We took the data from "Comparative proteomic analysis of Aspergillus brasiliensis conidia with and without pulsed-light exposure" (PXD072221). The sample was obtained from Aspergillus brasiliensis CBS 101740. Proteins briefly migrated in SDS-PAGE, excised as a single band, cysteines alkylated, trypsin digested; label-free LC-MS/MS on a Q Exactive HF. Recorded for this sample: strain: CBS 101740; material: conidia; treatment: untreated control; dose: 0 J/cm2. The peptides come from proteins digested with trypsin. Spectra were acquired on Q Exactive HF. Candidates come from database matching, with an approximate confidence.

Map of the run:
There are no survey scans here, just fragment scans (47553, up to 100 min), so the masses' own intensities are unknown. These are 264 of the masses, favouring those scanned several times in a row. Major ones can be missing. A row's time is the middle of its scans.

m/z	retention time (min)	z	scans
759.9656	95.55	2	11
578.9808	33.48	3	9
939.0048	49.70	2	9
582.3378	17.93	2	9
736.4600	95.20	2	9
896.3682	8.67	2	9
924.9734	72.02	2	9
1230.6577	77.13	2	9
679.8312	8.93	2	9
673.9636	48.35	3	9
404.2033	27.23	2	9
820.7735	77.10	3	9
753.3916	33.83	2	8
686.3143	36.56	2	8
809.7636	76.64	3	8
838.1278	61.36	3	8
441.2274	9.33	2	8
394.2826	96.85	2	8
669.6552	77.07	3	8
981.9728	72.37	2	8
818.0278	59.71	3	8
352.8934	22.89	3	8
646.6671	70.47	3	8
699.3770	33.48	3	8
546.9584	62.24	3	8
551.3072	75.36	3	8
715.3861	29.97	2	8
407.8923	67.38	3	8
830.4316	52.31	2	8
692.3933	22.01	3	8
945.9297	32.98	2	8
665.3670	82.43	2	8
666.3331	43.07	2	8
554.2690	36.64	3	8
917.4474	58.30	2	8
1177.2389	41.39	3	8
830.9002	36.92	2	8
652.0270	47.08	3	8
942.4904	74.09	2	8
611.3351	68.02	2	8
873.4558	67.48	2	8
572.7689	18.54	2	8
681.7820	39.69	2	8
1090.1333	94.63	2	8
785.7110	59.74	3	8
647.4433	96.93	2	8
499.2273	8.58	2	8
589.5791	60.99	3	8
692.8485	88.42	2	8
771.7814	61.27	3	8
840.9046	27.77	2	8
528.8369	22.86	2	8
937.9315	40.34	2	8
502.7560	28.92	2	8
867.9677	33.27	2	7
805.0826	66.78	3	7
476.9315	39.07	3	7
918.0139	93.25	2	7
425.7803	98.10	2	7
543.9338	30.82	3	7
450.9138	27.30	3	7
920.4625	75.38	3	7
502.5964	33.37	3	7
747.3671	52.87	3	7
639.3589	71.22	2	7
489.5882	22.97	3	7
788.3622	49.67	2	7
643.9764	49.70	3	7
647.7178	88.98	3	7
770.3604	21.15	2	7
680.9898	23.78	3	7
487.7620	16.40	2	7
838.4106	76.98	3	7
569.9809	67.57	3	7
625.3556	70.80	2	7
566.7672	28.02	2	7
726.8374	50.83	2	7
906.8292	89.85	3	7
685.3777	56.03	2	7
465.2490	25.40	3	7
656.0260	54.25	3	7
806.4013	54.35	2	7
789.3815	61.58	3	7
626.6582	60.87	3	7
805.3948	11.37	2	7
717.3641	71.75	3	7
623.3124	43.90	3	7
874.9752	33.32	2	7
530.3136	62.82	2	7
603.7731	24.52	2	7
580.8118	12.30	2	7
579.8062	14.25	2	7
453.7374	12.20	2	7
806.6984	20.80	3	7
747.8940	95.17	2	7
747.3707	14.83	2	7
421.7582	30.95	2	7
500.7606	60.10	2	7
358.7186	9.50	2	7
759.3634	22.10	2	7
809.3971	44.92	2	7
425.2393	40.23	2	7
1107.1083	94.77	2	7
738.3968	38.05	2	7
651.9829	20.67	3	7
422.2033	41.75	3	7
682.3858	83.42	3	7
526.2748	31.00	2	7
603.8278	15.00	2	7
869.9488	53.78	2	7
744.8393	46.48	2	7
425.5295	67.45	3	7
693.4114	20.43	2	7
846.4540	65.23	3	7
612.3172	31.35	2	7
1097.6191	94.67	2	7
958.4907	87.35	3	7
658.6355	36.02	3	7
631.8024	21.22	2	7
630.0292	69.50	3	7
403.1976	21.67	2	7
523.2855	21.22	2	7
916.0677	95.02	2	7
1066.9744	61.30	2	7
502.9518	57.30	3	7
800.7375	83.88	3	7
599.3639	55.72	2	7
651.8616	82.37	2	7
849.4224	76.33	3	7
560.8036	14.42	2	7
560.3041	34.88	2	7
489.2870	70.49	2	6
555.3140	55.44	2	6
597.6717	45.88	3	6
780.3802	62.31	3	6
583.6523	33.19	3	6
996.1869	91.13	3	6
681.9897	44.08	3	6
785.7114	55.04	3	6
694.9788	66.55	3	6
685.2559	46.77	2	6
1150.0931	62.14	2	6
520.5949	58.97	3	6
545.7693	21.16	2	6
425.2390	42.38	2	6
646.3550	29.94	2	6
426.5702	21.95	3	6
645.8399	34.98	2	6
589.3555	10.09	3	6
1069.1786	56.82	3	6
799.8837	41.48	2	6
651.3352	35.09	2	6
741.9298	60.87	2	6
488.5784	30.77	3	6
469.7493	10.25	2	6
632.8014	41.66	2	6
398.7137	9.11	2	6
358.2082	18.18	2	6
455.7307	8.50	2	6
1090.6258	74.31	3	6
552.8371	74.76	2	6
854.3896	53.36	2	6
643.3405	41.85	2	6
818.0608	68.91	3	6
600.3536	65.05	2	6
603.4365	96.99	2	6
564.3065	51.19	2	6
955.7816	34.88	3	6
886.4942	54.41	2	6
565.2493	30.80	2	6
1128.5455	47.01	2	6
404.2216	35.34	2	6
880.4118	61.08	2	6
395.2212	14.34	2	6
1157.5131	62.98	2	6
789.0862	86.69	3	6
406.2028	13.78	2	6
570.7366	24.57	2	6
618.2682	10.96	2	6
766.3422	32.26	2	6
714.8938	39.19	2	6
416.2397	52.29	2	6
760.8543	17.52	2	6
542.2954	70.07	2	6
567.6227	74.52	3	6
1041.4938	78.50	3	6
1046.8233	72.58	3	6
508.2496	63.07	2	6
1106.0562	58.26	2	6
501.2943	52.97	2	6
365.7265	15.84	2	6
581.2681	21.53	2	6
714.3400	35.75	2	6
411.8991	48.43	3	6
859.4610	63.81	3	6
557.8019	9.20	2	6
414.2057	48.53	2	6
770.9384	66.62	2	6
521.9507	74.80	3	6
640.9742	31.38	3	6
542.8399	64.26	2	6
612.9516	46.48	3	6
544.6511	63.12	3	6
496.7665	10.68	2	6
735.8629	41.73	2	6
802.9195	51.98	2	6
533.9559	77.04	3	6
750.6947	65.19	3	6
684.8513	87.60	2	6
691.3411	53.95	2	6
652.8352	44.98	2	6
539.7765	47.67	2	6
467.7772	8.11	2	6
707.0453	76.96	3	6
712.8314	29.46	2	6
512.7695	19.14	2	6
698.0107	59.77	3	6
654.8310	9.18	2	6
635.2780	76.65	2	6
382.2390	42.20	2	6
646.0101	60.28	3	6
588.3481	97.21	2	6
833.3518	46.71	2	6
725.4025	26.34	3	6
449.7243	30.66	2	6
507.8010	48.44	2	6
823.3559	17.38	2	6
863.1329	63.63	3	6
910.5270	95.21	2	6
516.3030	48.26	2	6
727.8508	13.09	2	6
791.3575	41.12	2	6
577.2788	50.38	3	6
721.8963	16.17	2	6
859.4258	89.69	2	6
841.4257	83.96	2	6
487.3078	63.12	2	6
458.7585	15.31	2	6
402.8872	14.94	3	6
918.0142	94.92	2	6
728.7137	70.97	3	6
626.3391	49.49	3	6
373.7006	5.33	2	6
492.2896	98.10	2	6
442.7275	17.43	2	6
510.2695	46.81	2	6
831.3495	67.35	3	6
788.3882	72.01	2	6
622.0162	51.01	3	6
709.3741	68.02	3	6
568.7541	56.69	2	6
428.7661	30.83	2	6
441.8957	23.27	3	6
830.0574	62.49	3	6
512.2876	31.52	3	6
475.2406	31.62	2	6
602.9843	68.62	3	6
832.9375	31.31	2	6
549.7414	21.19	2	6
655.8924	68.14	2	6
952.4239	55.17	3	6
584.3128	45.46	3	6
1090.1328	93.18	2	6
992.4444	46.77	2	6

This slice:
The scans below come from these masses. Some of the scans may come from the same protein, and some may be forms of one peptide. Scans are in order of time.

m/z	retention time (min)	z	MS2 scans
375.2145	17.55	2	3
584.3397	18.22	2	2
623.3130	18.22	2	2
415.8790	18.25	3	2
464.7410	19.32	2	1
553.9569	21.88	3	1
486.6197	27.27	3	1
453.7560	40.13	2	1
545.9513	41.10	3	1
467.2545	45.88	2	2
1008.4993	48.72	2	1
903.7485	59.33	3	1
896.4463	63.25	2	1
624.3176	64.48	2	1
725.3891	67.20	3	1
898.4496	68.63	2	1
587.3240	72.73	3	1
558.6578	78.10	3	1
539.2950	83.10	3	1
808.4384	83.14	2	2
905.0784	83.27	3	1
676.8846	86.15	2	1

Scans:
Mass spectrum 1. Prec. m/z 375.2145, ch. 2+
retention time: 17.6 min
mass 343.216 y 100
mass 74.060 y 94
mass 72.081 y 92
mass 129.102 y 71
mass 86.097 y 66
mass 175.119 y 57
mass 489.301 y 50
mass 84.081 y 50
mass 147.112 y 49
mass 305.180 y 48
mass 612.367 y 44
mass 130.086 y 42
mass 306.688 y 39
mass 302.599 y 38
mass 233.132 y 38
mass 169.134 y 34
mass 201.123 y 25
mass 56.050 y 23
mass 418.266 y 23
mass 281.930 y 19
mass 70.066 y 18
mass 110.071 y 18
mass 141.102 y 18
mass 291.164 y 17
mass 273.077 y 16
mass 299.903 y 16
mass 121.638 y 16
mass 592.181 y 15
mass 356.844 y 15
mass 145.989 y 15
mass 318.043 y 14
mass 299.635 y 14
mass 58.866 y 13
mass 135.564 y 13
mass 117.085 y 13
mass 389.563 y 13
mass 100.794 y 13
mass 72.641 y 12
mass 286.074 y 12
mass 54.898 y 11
Proposed peptide: no confident match

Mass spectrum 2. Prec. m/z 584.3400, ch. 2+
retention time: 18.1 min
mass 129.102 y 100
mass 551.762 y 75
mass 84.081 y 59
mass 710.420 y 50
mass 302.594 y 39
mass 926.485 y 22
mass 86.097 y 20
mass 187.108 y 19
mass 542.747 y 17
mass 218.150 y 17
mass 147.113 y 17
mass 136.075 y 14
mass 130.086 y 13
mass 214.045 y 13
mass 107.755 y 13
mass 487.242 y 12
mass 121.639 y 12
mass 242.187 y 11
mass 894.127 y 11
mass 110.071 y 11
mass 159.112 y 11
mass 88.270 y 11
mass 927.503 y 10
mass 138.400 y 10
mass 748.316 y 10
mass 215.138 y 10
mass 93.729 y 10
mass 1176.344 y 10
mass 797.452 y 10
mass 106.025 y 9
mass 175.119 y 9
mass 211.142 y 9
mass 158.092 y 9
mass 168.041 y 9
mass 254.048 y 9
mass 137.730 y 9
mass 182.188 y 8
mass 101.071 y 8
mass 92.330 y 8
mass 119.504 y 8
Proposed peptide: KLESPPGLQAK
Confidence: 0.99
Identified fragments: 84.081 [immonium K-NH3], 86.097 [immonium L/I], 101.071 [immonium Q], 129.102 [y1-H2O], 130.086 [y1-NH3], 147.113 [y1], 218.150 [y2], 242.187 [b2], 710.420 [y7], 797.452 [y8]

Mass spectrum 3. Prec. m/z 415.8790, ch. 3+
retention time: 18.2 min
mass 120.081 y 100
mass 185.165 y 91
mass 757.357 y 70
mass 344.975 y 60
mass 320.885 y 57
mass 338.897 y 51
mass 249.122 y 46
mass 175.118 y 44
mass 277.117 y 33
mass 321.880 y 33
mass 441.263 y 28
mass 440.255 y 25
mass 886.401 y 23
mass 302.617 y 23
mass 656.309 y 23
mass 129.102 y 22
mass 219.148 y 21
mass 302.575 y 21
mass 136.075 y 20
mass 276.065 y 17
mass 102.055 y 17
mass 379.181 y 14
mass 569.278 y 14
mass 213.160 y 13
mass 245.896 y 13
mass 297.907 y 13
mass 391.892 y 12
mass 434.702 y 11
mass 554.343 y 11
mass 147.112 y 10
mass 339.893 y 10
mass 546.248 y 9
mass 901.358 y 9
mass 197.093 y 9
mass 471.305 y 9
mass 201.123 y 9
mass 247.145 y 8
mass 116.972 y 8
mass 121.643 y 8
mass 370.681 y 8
Proposed peptide: IVFETSEQHR
Confidence: 0.99
Identified fragments: 102.055 [immonium E], 120.081 [immonium F], 175.118 [y1], 185.165 [a2], 213.160 [b2], 379.181 [y6^2], 434.702 [y7-H2O^2], 569.278 [y4], 656.309 [y5], 757.357 [y6], 886.401 [y7]

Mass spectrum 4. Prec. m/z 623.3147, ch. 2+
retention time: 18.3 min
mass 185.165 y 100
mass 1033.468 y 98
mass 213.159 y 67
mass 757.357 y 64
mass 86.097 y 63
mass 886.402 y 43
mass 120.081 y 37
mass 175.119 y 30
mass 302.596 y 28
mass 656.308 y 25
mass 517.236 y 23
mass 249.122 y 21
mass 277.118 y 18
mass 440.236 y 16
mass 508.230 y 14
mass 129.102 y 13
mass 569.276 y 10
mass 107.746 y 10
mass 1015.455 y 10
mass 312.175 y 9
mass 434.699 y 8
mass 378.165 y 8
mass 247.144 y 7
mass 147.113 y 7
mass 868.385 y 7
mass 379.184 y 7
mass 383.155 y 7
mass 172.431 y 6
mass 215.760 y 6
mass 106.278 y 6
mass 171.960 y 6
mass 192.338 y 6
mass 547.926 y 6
Same neutral mass as scan 3, at another charge and at about the same time. Shared peaks include scan 3's b2, y1, y4, y5, y6, y6^2 and y7.
Proposed peptide: IVFETSEQHR
Confidence: 0.99
Identified fragments: 86.097 [immonium L/I], 120.081 [immonium F], 175.119 [y1], 185.165 [a2], 213.159 [b2], 247.144 [internal VF], 249.122 [internal FE-CO], 277.118 [internal FE], 312.175 [y2], 378.165 [internal FET], 379.184 [y6^2], 434.699 [y7-H2O^2], 440.236 [y3], 508.230 [y8-H2O^2], 517.236 [y8^2], 569.276 [y4], 656.308 [y5], 757.357 [y6], 868.385 [y7-H2O], 886.402 [y7], 1015.455 [y8-H2O], 1033.468 [y8]

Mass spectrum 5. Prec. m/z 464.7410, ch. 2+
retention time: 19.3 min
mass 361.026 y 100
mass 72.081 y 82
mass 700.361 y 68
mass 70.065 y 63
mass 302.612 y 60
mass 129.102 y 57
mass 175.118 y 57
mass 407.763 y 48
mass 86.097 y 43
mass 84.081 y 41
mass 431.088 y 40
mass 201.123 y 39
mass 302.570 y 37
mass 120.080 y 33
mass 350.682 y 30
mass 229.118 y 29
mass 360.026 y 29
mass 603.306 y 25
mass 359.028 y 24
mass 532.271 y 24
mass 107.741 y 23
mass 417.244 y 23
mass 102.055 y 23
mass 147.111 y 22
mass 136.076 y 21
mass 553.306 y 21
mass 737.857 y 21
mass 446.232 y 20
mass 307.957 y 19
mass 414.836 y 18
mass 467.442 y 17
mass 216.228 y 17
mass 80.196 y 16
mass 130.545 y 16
Proposed peptide: VEPADIER
Confidence: 0.90
Identified fragments: 70.065 [immonium P], 72.081 [immonium V], 86.097 [immonium L/I], 102.055 [immonium E], 175.118 [y1], 201.123 [a2], 229.118 [b2], 350.682 [y6^2], 417.244 [y3], 532.271 [y4], 603.306 [y5], 700.361 [y6]

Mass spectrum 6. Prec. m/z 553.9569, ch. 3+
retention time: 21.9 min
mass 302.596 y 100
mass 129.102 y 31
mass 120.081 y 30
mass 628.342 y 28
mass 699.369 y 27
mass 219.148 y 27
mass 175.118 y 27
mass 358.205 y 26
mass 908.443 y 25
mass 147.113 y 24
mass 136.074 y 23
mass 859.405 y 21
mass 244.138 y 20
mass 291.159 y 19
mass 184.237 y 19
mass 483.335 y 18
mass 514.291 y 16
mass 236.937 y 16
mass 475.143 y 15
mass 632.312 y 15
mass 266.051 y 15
Proposed peptide: VKGSLTVDC(cam)ANGVGGPK isolated at M+1
Confidence: 0.90
Identified fragments: 129.102 [y1-H2O], 147.113 [y1], 358.205 [y4], 514.291 [y6], 628.342 [y7], 699.369 [y8], 859.405 [y9]

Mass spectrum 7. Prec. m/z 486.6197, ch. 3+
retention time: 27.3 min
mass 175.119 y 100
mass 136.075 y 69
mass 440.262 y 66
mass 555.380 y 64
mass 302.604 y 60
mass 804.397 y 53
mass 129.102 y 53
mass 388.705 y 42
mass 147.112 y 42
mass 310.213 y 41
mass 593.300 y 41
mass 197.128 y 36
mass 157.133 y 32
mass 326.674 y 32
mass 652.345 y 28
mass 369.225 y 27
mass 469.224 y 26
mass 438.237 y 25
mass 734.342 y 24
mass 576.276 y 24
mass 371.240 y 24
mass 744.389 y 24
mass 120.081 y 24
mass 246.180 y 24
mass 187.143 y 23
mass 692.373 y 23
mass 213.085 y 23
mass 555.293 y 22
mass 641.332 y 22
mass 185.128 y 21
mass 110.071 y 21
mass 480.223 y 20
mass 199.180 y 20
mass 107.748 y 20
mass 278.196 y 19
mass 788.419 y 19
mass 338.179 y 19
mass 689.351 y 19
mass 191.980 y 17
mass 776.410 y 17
Proposed peptide: KRPDSGYVPVLVK
Confidence: 0.90
Identified fragments: 129.102 [y1-H2O], 136.075 [immonium Y], 147.112 [y1], 246.180 [y2], 278.196 [y5^2], 310.213 [internal PVL], 555.380 [y5], 641.332 [b6], 804.397 [b7]

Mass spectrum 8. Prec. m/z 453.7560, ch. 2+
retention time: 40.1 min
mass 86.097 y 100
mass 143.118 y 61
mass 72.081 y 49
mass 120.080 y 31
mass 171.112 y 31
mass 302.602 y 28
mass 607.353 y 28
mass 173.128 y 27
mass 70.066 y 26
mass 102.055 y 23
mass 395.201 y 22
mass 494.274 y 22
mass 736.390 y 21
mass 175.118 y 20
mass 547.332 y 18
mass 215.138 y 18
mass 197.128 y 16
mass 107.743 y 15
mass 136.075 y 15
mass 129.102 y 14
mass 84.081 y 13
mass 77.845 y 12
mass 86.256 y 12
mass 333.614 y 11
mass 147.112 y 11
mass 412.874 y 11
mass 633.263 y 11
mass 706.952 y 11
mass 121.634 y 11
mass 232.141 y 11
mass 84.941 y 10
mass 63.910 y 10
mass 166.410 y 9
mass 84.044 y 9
Proposed peptide: GIEIVYGR
Confidence: 0.99
Identified fragments: 72.081 [immonium V], 84.044 [immonium E-H2O], 86.097 [immonium L/I], 102.055 [immonium E], 136.075 [immonium Y], 143.118 [a2], 171.112 [b2], 175.118 [y1], 232.141 [y2], 395.201 [y3], 494.274 [y4], 607.353 [y5], 736.390 [y6]

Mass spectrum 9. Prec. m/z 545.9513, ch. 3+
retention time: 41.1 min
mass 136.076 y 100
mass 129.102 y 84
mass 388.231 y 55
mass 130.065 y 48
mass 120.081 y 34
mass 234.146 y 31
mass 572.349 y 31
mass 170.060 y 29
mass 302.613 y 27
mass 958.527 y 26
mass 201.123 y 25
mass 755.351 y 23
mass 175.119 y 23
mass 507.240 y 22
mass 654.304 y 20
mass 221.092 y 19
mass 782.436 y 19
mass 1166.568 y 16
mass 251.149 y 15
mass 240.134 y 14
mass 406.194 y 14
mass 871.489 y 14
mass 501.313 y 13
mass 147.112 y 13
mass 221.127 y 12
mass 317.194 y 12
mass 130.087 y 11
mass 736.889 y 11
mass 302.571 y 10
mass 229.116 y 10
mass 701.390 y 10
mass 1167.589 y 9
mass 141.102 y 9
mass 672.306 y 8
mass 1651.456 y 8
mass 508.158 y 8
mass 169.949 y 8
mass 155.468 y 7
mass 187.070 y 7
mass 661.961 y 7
Proposed peptide: YGEAEKSGLEAIAAAR
Confidence: 0.99
Identified fragments: 136.076 [immonium Y], 175.119 [y1], 221.092 [b2], 317.194 [y3], 388.231 [y4], 501.313 [y5], 572.349 [y6], 701.390 [y7], 736.889 [y15^2], 871.489 [y9], 958.527 [y10]

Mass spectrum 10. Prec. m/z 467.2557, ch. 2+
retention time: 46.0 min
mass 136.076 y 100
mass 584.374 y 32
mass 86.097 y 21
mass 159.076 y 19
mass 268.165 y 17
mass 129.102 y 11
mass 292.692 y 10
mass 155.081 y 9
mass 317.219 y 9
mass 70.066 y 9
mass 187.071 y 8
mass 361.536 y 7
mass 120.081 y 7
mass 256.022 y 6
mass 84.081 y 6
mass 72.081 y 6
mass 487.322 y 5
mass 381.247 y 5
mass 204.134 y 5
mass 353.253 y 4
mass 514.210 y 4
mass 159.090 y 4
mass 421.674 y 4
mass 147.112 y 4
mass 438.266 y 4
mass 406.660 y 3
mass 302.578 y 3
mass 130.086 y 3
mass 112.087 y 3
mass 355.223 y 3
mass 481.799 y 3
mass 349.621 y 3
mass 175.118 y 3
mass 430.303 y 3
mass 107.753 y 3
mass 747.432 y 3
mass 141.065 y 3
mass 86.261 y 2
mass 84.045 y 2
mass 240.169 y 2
Proposed peptide: DAYPGLLGK
Confidence: 0.99
Identified fragments: 70.066 [immonium P], 84.081 [immonium K-NH3], 86.097 [immonium L/I], 129.102 [y1-H2O], 130.086 [y1-NH3], 136.076 [immonium Y], 147.112 [y1], 155.081 [internal PG], 159.076 [a2], 187.071 [b2], 204.134 [y2], 268.165 [internal PGL], 292.692 [y6^2], 317.219 [y3], 381.247 [internal PGLL], 430.303 [y4], 487.322 [y5], 584.374 [y6], 747.432 [y7]

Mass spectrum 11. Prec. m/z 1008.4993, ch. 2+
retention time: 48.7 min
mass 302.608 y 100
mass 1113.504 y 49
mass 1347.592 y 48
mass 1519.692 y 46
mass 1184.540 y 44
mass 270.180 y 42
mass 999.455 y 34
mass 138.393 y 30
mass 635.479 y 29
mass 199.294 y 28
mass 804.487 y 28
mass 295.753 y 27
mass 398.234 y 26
Proposed peptide: IGVVQTAYANGSSTDYIEK
Confidence: 0.90
Identified fragments: 270.180 [b3], 999.455 [y9], 1113.504 [y10], 1184.540 [y11], 1347.592 [y12], 1519.692 [y14]

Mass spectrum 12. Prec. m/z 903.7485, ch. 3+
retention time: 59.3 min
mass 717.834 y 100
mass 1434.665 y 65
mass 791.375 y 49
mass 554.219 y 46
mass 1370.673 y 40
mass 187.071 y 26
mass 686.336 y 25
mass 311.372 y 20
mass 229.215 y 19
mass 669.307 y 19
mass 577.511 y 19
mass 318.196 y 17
Proposed peptide: EAGENAQIEWFPC(cam)DM(ox)GNLNEIKK
Confidence: 0.60
Close rivals: other (0.40)
Identified fragments: 187.071 [internal GE], 554.219 [b6-H2O], 669.307 [y11^2], 717.834 [y12^2], 791.375 [y13^2], 1370.673 [y12-CH4SO], 1434.665 [y12]

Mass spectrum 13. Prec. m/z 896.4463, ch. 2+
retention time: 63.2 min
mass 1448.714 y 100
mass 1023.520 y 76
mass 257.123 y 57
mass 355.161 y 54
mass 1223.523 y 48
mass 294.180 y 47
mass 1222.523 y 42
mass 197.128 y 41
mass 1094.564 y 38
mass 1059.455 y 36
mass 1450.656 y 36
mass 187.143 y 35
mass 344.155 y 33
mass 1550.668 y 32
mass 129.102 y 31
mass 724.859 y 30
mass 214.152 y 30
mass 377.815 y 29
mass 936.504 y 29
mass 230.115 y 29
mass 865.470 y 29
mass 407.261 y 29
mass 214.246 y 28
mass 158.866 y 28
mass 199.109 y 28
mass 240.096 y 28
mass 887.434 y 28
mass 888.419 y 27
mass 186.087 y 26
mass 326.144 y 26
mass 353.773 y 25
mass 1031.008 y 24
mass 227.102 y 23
Proposed peptide: QGASPEQASALEESIFK
Confidence: 0.90
Identified fragments: 129.102 [y1-H2O], 186.087 [b2], 199.109 [internal PE-CO], 227.102 [internal PE], 240.096 [b3-NH3], 257.123 [b3], 294.180 [y2], 326.144 [b4-H2O], 344.155 [b4], 355.161 [internal PEQ], 407.261 [y3], 724.859 [y13^2], 865.470 [y7], 887.434 [prec-H2O^2], 936.504 [y8], 1023.520 [y9], 1094.564 [y10], 1448.714 [y13]

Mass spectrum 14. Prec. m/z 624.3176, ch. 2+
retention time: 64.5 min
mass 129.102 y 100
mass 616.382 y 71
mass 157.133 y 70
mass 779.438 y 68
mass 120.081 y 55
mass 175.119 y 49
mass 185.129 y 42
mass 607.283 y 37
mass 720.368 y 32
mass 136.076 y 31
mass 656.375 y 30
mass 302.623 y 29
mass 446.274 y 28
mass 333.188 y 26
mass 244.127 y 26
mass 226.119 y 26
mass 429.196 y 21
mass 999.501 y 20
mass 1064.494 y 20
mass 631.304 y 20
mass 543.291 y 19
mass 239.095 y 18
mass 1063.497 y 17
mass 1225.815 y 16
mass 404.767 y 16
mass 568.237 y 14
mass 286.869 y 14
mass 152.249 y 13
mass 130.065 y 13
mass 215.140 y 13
Proposed peptide: AIEDVLGM(ox)IDR
Confidence: 0.99
Identified fragments: 157.133 [a2], 175.119 [y1], 185.129 [b2], 429.196 [b4], 607.283 [y5], 720.368 [y6], 999.501 [y9-CH4SO], 1063.497 [y9], 1064.494 [y9 iso1]

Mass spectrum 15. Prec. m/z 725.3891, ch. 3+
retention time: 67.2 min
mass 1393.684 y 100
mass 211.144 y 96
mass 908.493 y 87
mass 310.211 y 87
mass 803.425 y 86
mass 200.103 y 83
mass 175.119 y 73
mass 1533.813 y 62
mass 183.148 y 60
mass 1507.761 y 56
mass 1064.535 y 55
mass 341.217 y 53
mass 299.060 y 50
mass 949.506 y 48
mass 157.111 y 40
Proposed peptide: AAGASPIVITDIDEGRLEFAK isolated at M+1
Confidence: 0.90
Identified fragments: 183.148 [internal PI-CO], 200.103 [b3], 211.144 [internal PI], 310.211 [internal PIV], 803.425 [y14^2], 908.493 [y16^2], 949.506 [y8], 1064.535 [y9], 1393.684 [y12]

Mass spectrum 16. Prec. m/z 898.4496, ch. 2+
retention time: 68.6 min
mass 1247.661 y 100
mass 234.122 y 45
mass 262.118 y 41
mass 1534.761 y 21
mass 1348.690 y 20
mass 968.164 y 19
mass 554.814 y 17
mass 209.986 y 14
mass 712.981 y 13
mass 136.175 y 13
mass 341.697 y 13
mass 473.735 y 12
Proposed peptide: NFGETPEENTLYILR
Confidence: 0.60
Close rivals: other (0.40)
Identified fragments: 234.122 [a2], 262.118 [b2], 1247.661 [y10], 1348.690 [y11], 1534.761 [y13]

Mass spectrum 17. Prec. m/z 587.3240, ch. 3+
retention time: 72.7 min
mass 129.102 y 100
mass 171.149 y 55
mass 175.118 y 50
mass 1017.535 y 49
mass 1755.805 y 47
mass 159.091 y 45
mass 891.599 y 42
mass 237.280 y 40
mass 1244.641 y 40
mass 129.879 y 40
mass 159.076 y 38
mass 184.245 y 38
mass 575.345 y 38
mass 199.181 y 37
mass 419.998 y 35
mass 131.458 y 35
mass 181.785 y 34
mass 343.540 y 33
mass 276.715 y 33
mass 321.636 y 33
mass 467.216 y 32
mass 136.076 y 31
Proposed peptide: not identified

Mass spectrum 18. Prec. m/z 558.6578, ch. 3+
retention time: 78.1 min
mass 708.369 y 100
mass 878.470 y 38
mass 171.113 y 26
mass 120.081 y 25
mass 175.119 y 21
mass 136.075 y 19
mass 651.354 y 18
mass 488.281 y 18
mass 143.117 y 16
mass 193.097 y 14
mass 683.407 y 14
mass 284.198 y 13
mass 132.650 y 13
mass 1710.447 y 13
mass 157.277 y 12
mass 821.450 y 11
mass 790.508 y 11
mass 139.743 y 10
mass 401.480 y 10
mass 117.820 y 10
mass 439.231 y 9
Proposed peptide: VALITGGALGIGYEIAR
Confidence: 0.99
Identified fragments: 136.075 [immonium Y], 143.117 [a2], 171.113 [b2], 175.119 [y1], 284.198 [b3], 488.281 [y4], 651.354 [y5], 683.407 [b8], 708.369 [y6], 821.450 [y7], 878.470 [y8]

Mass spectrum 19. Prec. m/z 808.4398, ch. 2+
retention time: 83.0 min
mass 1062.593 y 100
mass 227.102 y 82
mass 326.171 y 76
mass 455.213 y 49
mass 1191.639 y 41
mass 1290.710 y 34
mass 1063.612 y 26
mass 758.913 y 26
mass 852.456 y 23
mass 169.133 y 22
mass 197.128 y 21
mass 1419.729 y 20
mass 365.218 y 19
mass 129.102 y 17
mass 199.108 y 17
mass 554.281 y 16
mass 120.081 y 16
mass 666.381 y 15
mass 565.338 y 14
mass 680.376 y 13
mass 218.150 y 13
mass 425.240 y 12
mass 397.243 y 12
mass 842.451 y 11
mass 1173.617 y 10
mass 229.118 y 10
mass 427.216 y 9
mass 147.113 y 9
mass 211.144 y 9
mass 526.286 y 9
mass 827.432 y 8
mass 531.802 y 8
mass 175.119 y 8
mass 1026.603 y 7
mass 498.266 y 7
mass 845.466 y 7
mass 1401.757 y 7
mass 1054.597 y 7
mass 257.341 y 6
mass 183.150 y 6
Proposed peptide: VPEVEPIWTSIFAK
Confidence: 0.99
Identified fragments: 120.081 [immonium F], 129.102 [y1-H2O], 147.113 [y1], 169.133 [a2], 183.150 [internal PI-CO], 197.128 [b2], 199.108 [internal PE-CO], 211.144 [internal PI], 218.150 [y2], 227.102 [internal PE], 229.118 [internal EV], 326.171 [b3], 365.218 [y3], 397.243 [a4], 425.240 [b4], 455.213 [internal PEVE], 526.286 [a5], 531.802 [y9^2], 554.281 [b5], 565.338 [y5], 666.381 [y6], 852.456 [y7], 1062.593 [y9], 1191.639 [y10], 1290.710 [y11]

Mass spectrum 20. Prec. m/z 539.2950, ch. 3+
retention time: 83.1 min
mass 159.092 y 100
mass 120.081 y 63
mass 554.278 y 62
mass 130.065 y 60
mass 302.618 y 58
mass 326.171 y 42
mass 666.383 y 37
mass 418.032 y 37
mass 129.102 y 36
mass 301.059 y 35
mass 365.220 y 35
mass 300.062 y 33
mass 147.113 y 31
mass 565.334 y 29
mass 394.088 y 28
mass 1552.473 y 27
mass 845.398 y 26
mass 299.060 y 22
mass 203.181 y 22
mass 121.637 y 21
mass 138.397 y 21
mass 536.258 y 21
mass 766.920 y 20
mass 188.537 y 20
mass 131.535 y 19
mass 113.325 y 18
The same neutral mass as scan 19, in a different charge state and at about the same time. The peaks in common include that scan's b3, b5, y1, y3, y5 and y6.
Proposed peptide: VPEVEPIWTSIFAK
Confidence: 0.90
Identified fragments: 120.081 [immonium F], 129.102 [y1-H2O], 147.113 [y1], 159.092 [immonium W], 326.171 [b3], 365.220 [y3], 554.278 [b5], 565.334 [y5], 666.383 [y6]

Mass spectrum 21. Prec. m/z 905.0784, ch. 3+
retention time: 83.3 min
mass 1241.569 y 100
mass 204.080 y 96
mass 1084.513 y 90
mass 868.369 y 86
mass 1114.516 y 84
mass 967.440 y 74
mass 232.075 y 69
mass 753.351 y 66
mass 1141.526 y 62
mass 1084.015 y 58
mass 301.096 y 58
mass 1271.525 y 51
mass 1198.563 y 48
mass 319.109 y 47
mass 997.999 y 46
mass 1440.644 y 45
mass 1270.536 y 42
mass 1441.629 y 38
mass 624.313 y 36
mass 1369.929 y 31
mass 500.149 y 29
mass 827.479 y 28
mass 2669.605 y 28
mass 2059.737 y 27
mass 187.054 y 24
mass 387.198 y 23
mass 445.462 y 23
Proposed peptide: C(cam)ASLDGDADRIVYYFVDESNTFR
Confidence: 0.99
Identified fragments: 204.080 [a2], 232.075 [b2], 301.096 [b3-H2O], 319.109 [b3], 624.313 [y5], 753.351 [y6], 868.369 [y7], 967.440 [y8], 997.999 [y16^2], 1084.015 [y18^2], 1084.513 [y18^2 iso1], 1114.516 [y9], 1141.526 [y19^2], 1241.569 [y21^2], 1440.644 [y11]

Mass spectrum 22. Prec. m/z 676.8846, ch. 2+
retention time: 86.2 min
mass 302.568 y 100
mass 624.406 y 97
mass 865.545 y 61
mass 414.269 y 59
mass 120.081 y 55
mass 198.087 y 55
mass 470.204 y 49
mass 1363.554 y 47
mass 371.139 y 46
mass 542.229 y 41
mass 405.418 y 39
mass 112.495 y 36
Proposed peptide: (ac)-MQSVLQPILGPK
Confidence: 0.90
Identified fragments: 371.139 [b3-H2O], 414.269 [y4], 470.204 [b4-H2O], 624.406 [y6], 865.545 [y8]

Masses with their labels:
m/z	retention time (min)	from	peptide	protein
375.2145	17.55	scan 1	unknown	-
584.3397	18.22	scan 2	KLESPPGLQAK	Phosphoacetylglucosamine mutase (A0A1L9UG57)
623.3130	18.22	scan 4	IVFETSEQHR	Short-chain dehydrogenase (A0A1L9U3Z2)
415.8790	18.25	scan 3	IVFETSEQHR	Short-chain dehydrogenase (A0A1L9U3Z2)
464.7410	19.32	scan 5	VEPADIER	Eukaryotic translation initiation factor 3 subunit F (A0A1L9URA3)
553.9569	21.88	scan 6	VKGSLTVDC(cam)ANGVGGPK isolated at M+1	Phosphoacetylglucosamine mutase (A0A1L9UG57)
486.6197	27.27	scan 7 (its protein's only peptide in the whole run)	KRPDSGYVPVLVK	Nucleoporin Nup54 alpha-helical domain-containing protein (A0A1L9UQA7) (rests on one peptide)
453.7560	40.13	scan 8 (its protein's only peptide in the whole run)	GIEIVYGR	Glycogen [starch] synthase (A0A1L9UVR9) (rests on one peptide)
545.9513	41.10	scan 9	YGEAEKSGLEAIAAAR	Eukaryotic translation initiation factor 3 subunit F (A0A1L9URA3)
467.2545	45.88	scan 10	DAYPGLLGK	Short-chain dehydrogenase (A0A1L9U3Z2)
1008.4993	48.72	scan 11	IGVVQTAYANGSSTDYIEK	Phosphoacetylglucosamine mutase (A0A1L9UG57)
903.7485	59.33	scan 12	EAGENAQIEWFPC(cam)DM(ox)GNLNEIKK (uncertain)	Short-chain dehydrogenase (A0A1L9U3Z2), if the peptide is right
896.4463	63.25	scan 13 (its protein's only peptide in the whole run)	QGASPEQASALEESIFK	GOLD domain-containing protein (A0A1L9UCM1) (rests on one peptide)
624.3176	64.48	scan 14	AIEDVLGM(ox)IDR	Eukaryotic translation initiation factor 3 subunit F (A0A1L9URA3)
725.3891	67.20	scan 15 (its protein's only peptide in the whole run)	AAGASPIVITDIDEGRLEFAK isolated at M+1	L-arabinitol 4-dehydrogenase (A0A1L9URT0) (rests on one peptide)
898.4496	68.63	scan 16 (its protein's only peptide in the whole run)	NFGETPEENTLYILR (uncertain)	N-acetyltransferase domain-containing protein (A0A1L9U5N7), if the peptide is right (rests on one peptide)
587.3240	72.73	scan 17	unknown	-
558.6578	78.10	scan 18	VALITGGALGIGYEIAR	Short-chain dehydrogenase (A0A1L9U3Z2)
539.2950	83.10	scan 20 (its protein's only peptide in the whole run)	VPEVEPIWTSIFAK	Large ribosomal subunit protein P1 (A0A1L9UGJ4) (rests on one peptide)
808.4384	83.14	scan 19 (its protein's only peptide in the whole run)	VPEVEPIWTSIFAK	Large ribosomal subunit protein P1 (A0A1L9UGJ4) (rests on one peptide)
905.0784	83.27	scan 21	C(cam)ASLDGDADRIVYYFVDESNTFR	Phosphoacetylglucosamine mutase (A0A1L9UG57)
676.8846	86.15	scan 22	(ac)-MQSVLQPILGPK	Short-chain dehydrogenase (A0A1L9U3Z2)

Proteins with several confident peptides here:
- Scans 2, 6, 11 and 21: 4 peptides of Phosphoacetylglucosamine mutase (ASPBRDRAFT_629961, A0A1L9UG57). These scans cover residues 208-224, 282-304, 334-352 and 481-491 of its 551 residues.
- Scans 3, 4, 10, 18 and 22: 4 peptides of Short-chain dehydrogenase (ASPBRDRAFT_163630, A0A1L9U3Z2). These scans cover residues 1-12, 22-38, 158-167 and 239-247 of its 332 residues. Scan 12 may belong here too.
- Scans 5, 9 and 14: 3 peptides of Eukaryotic translation initiation factor 3 subunit F (ASPBRDRAFT_29199, A0A1L9URA3). These scans cover residues 187-202, 221-231 and 264-271 of its 346 residues.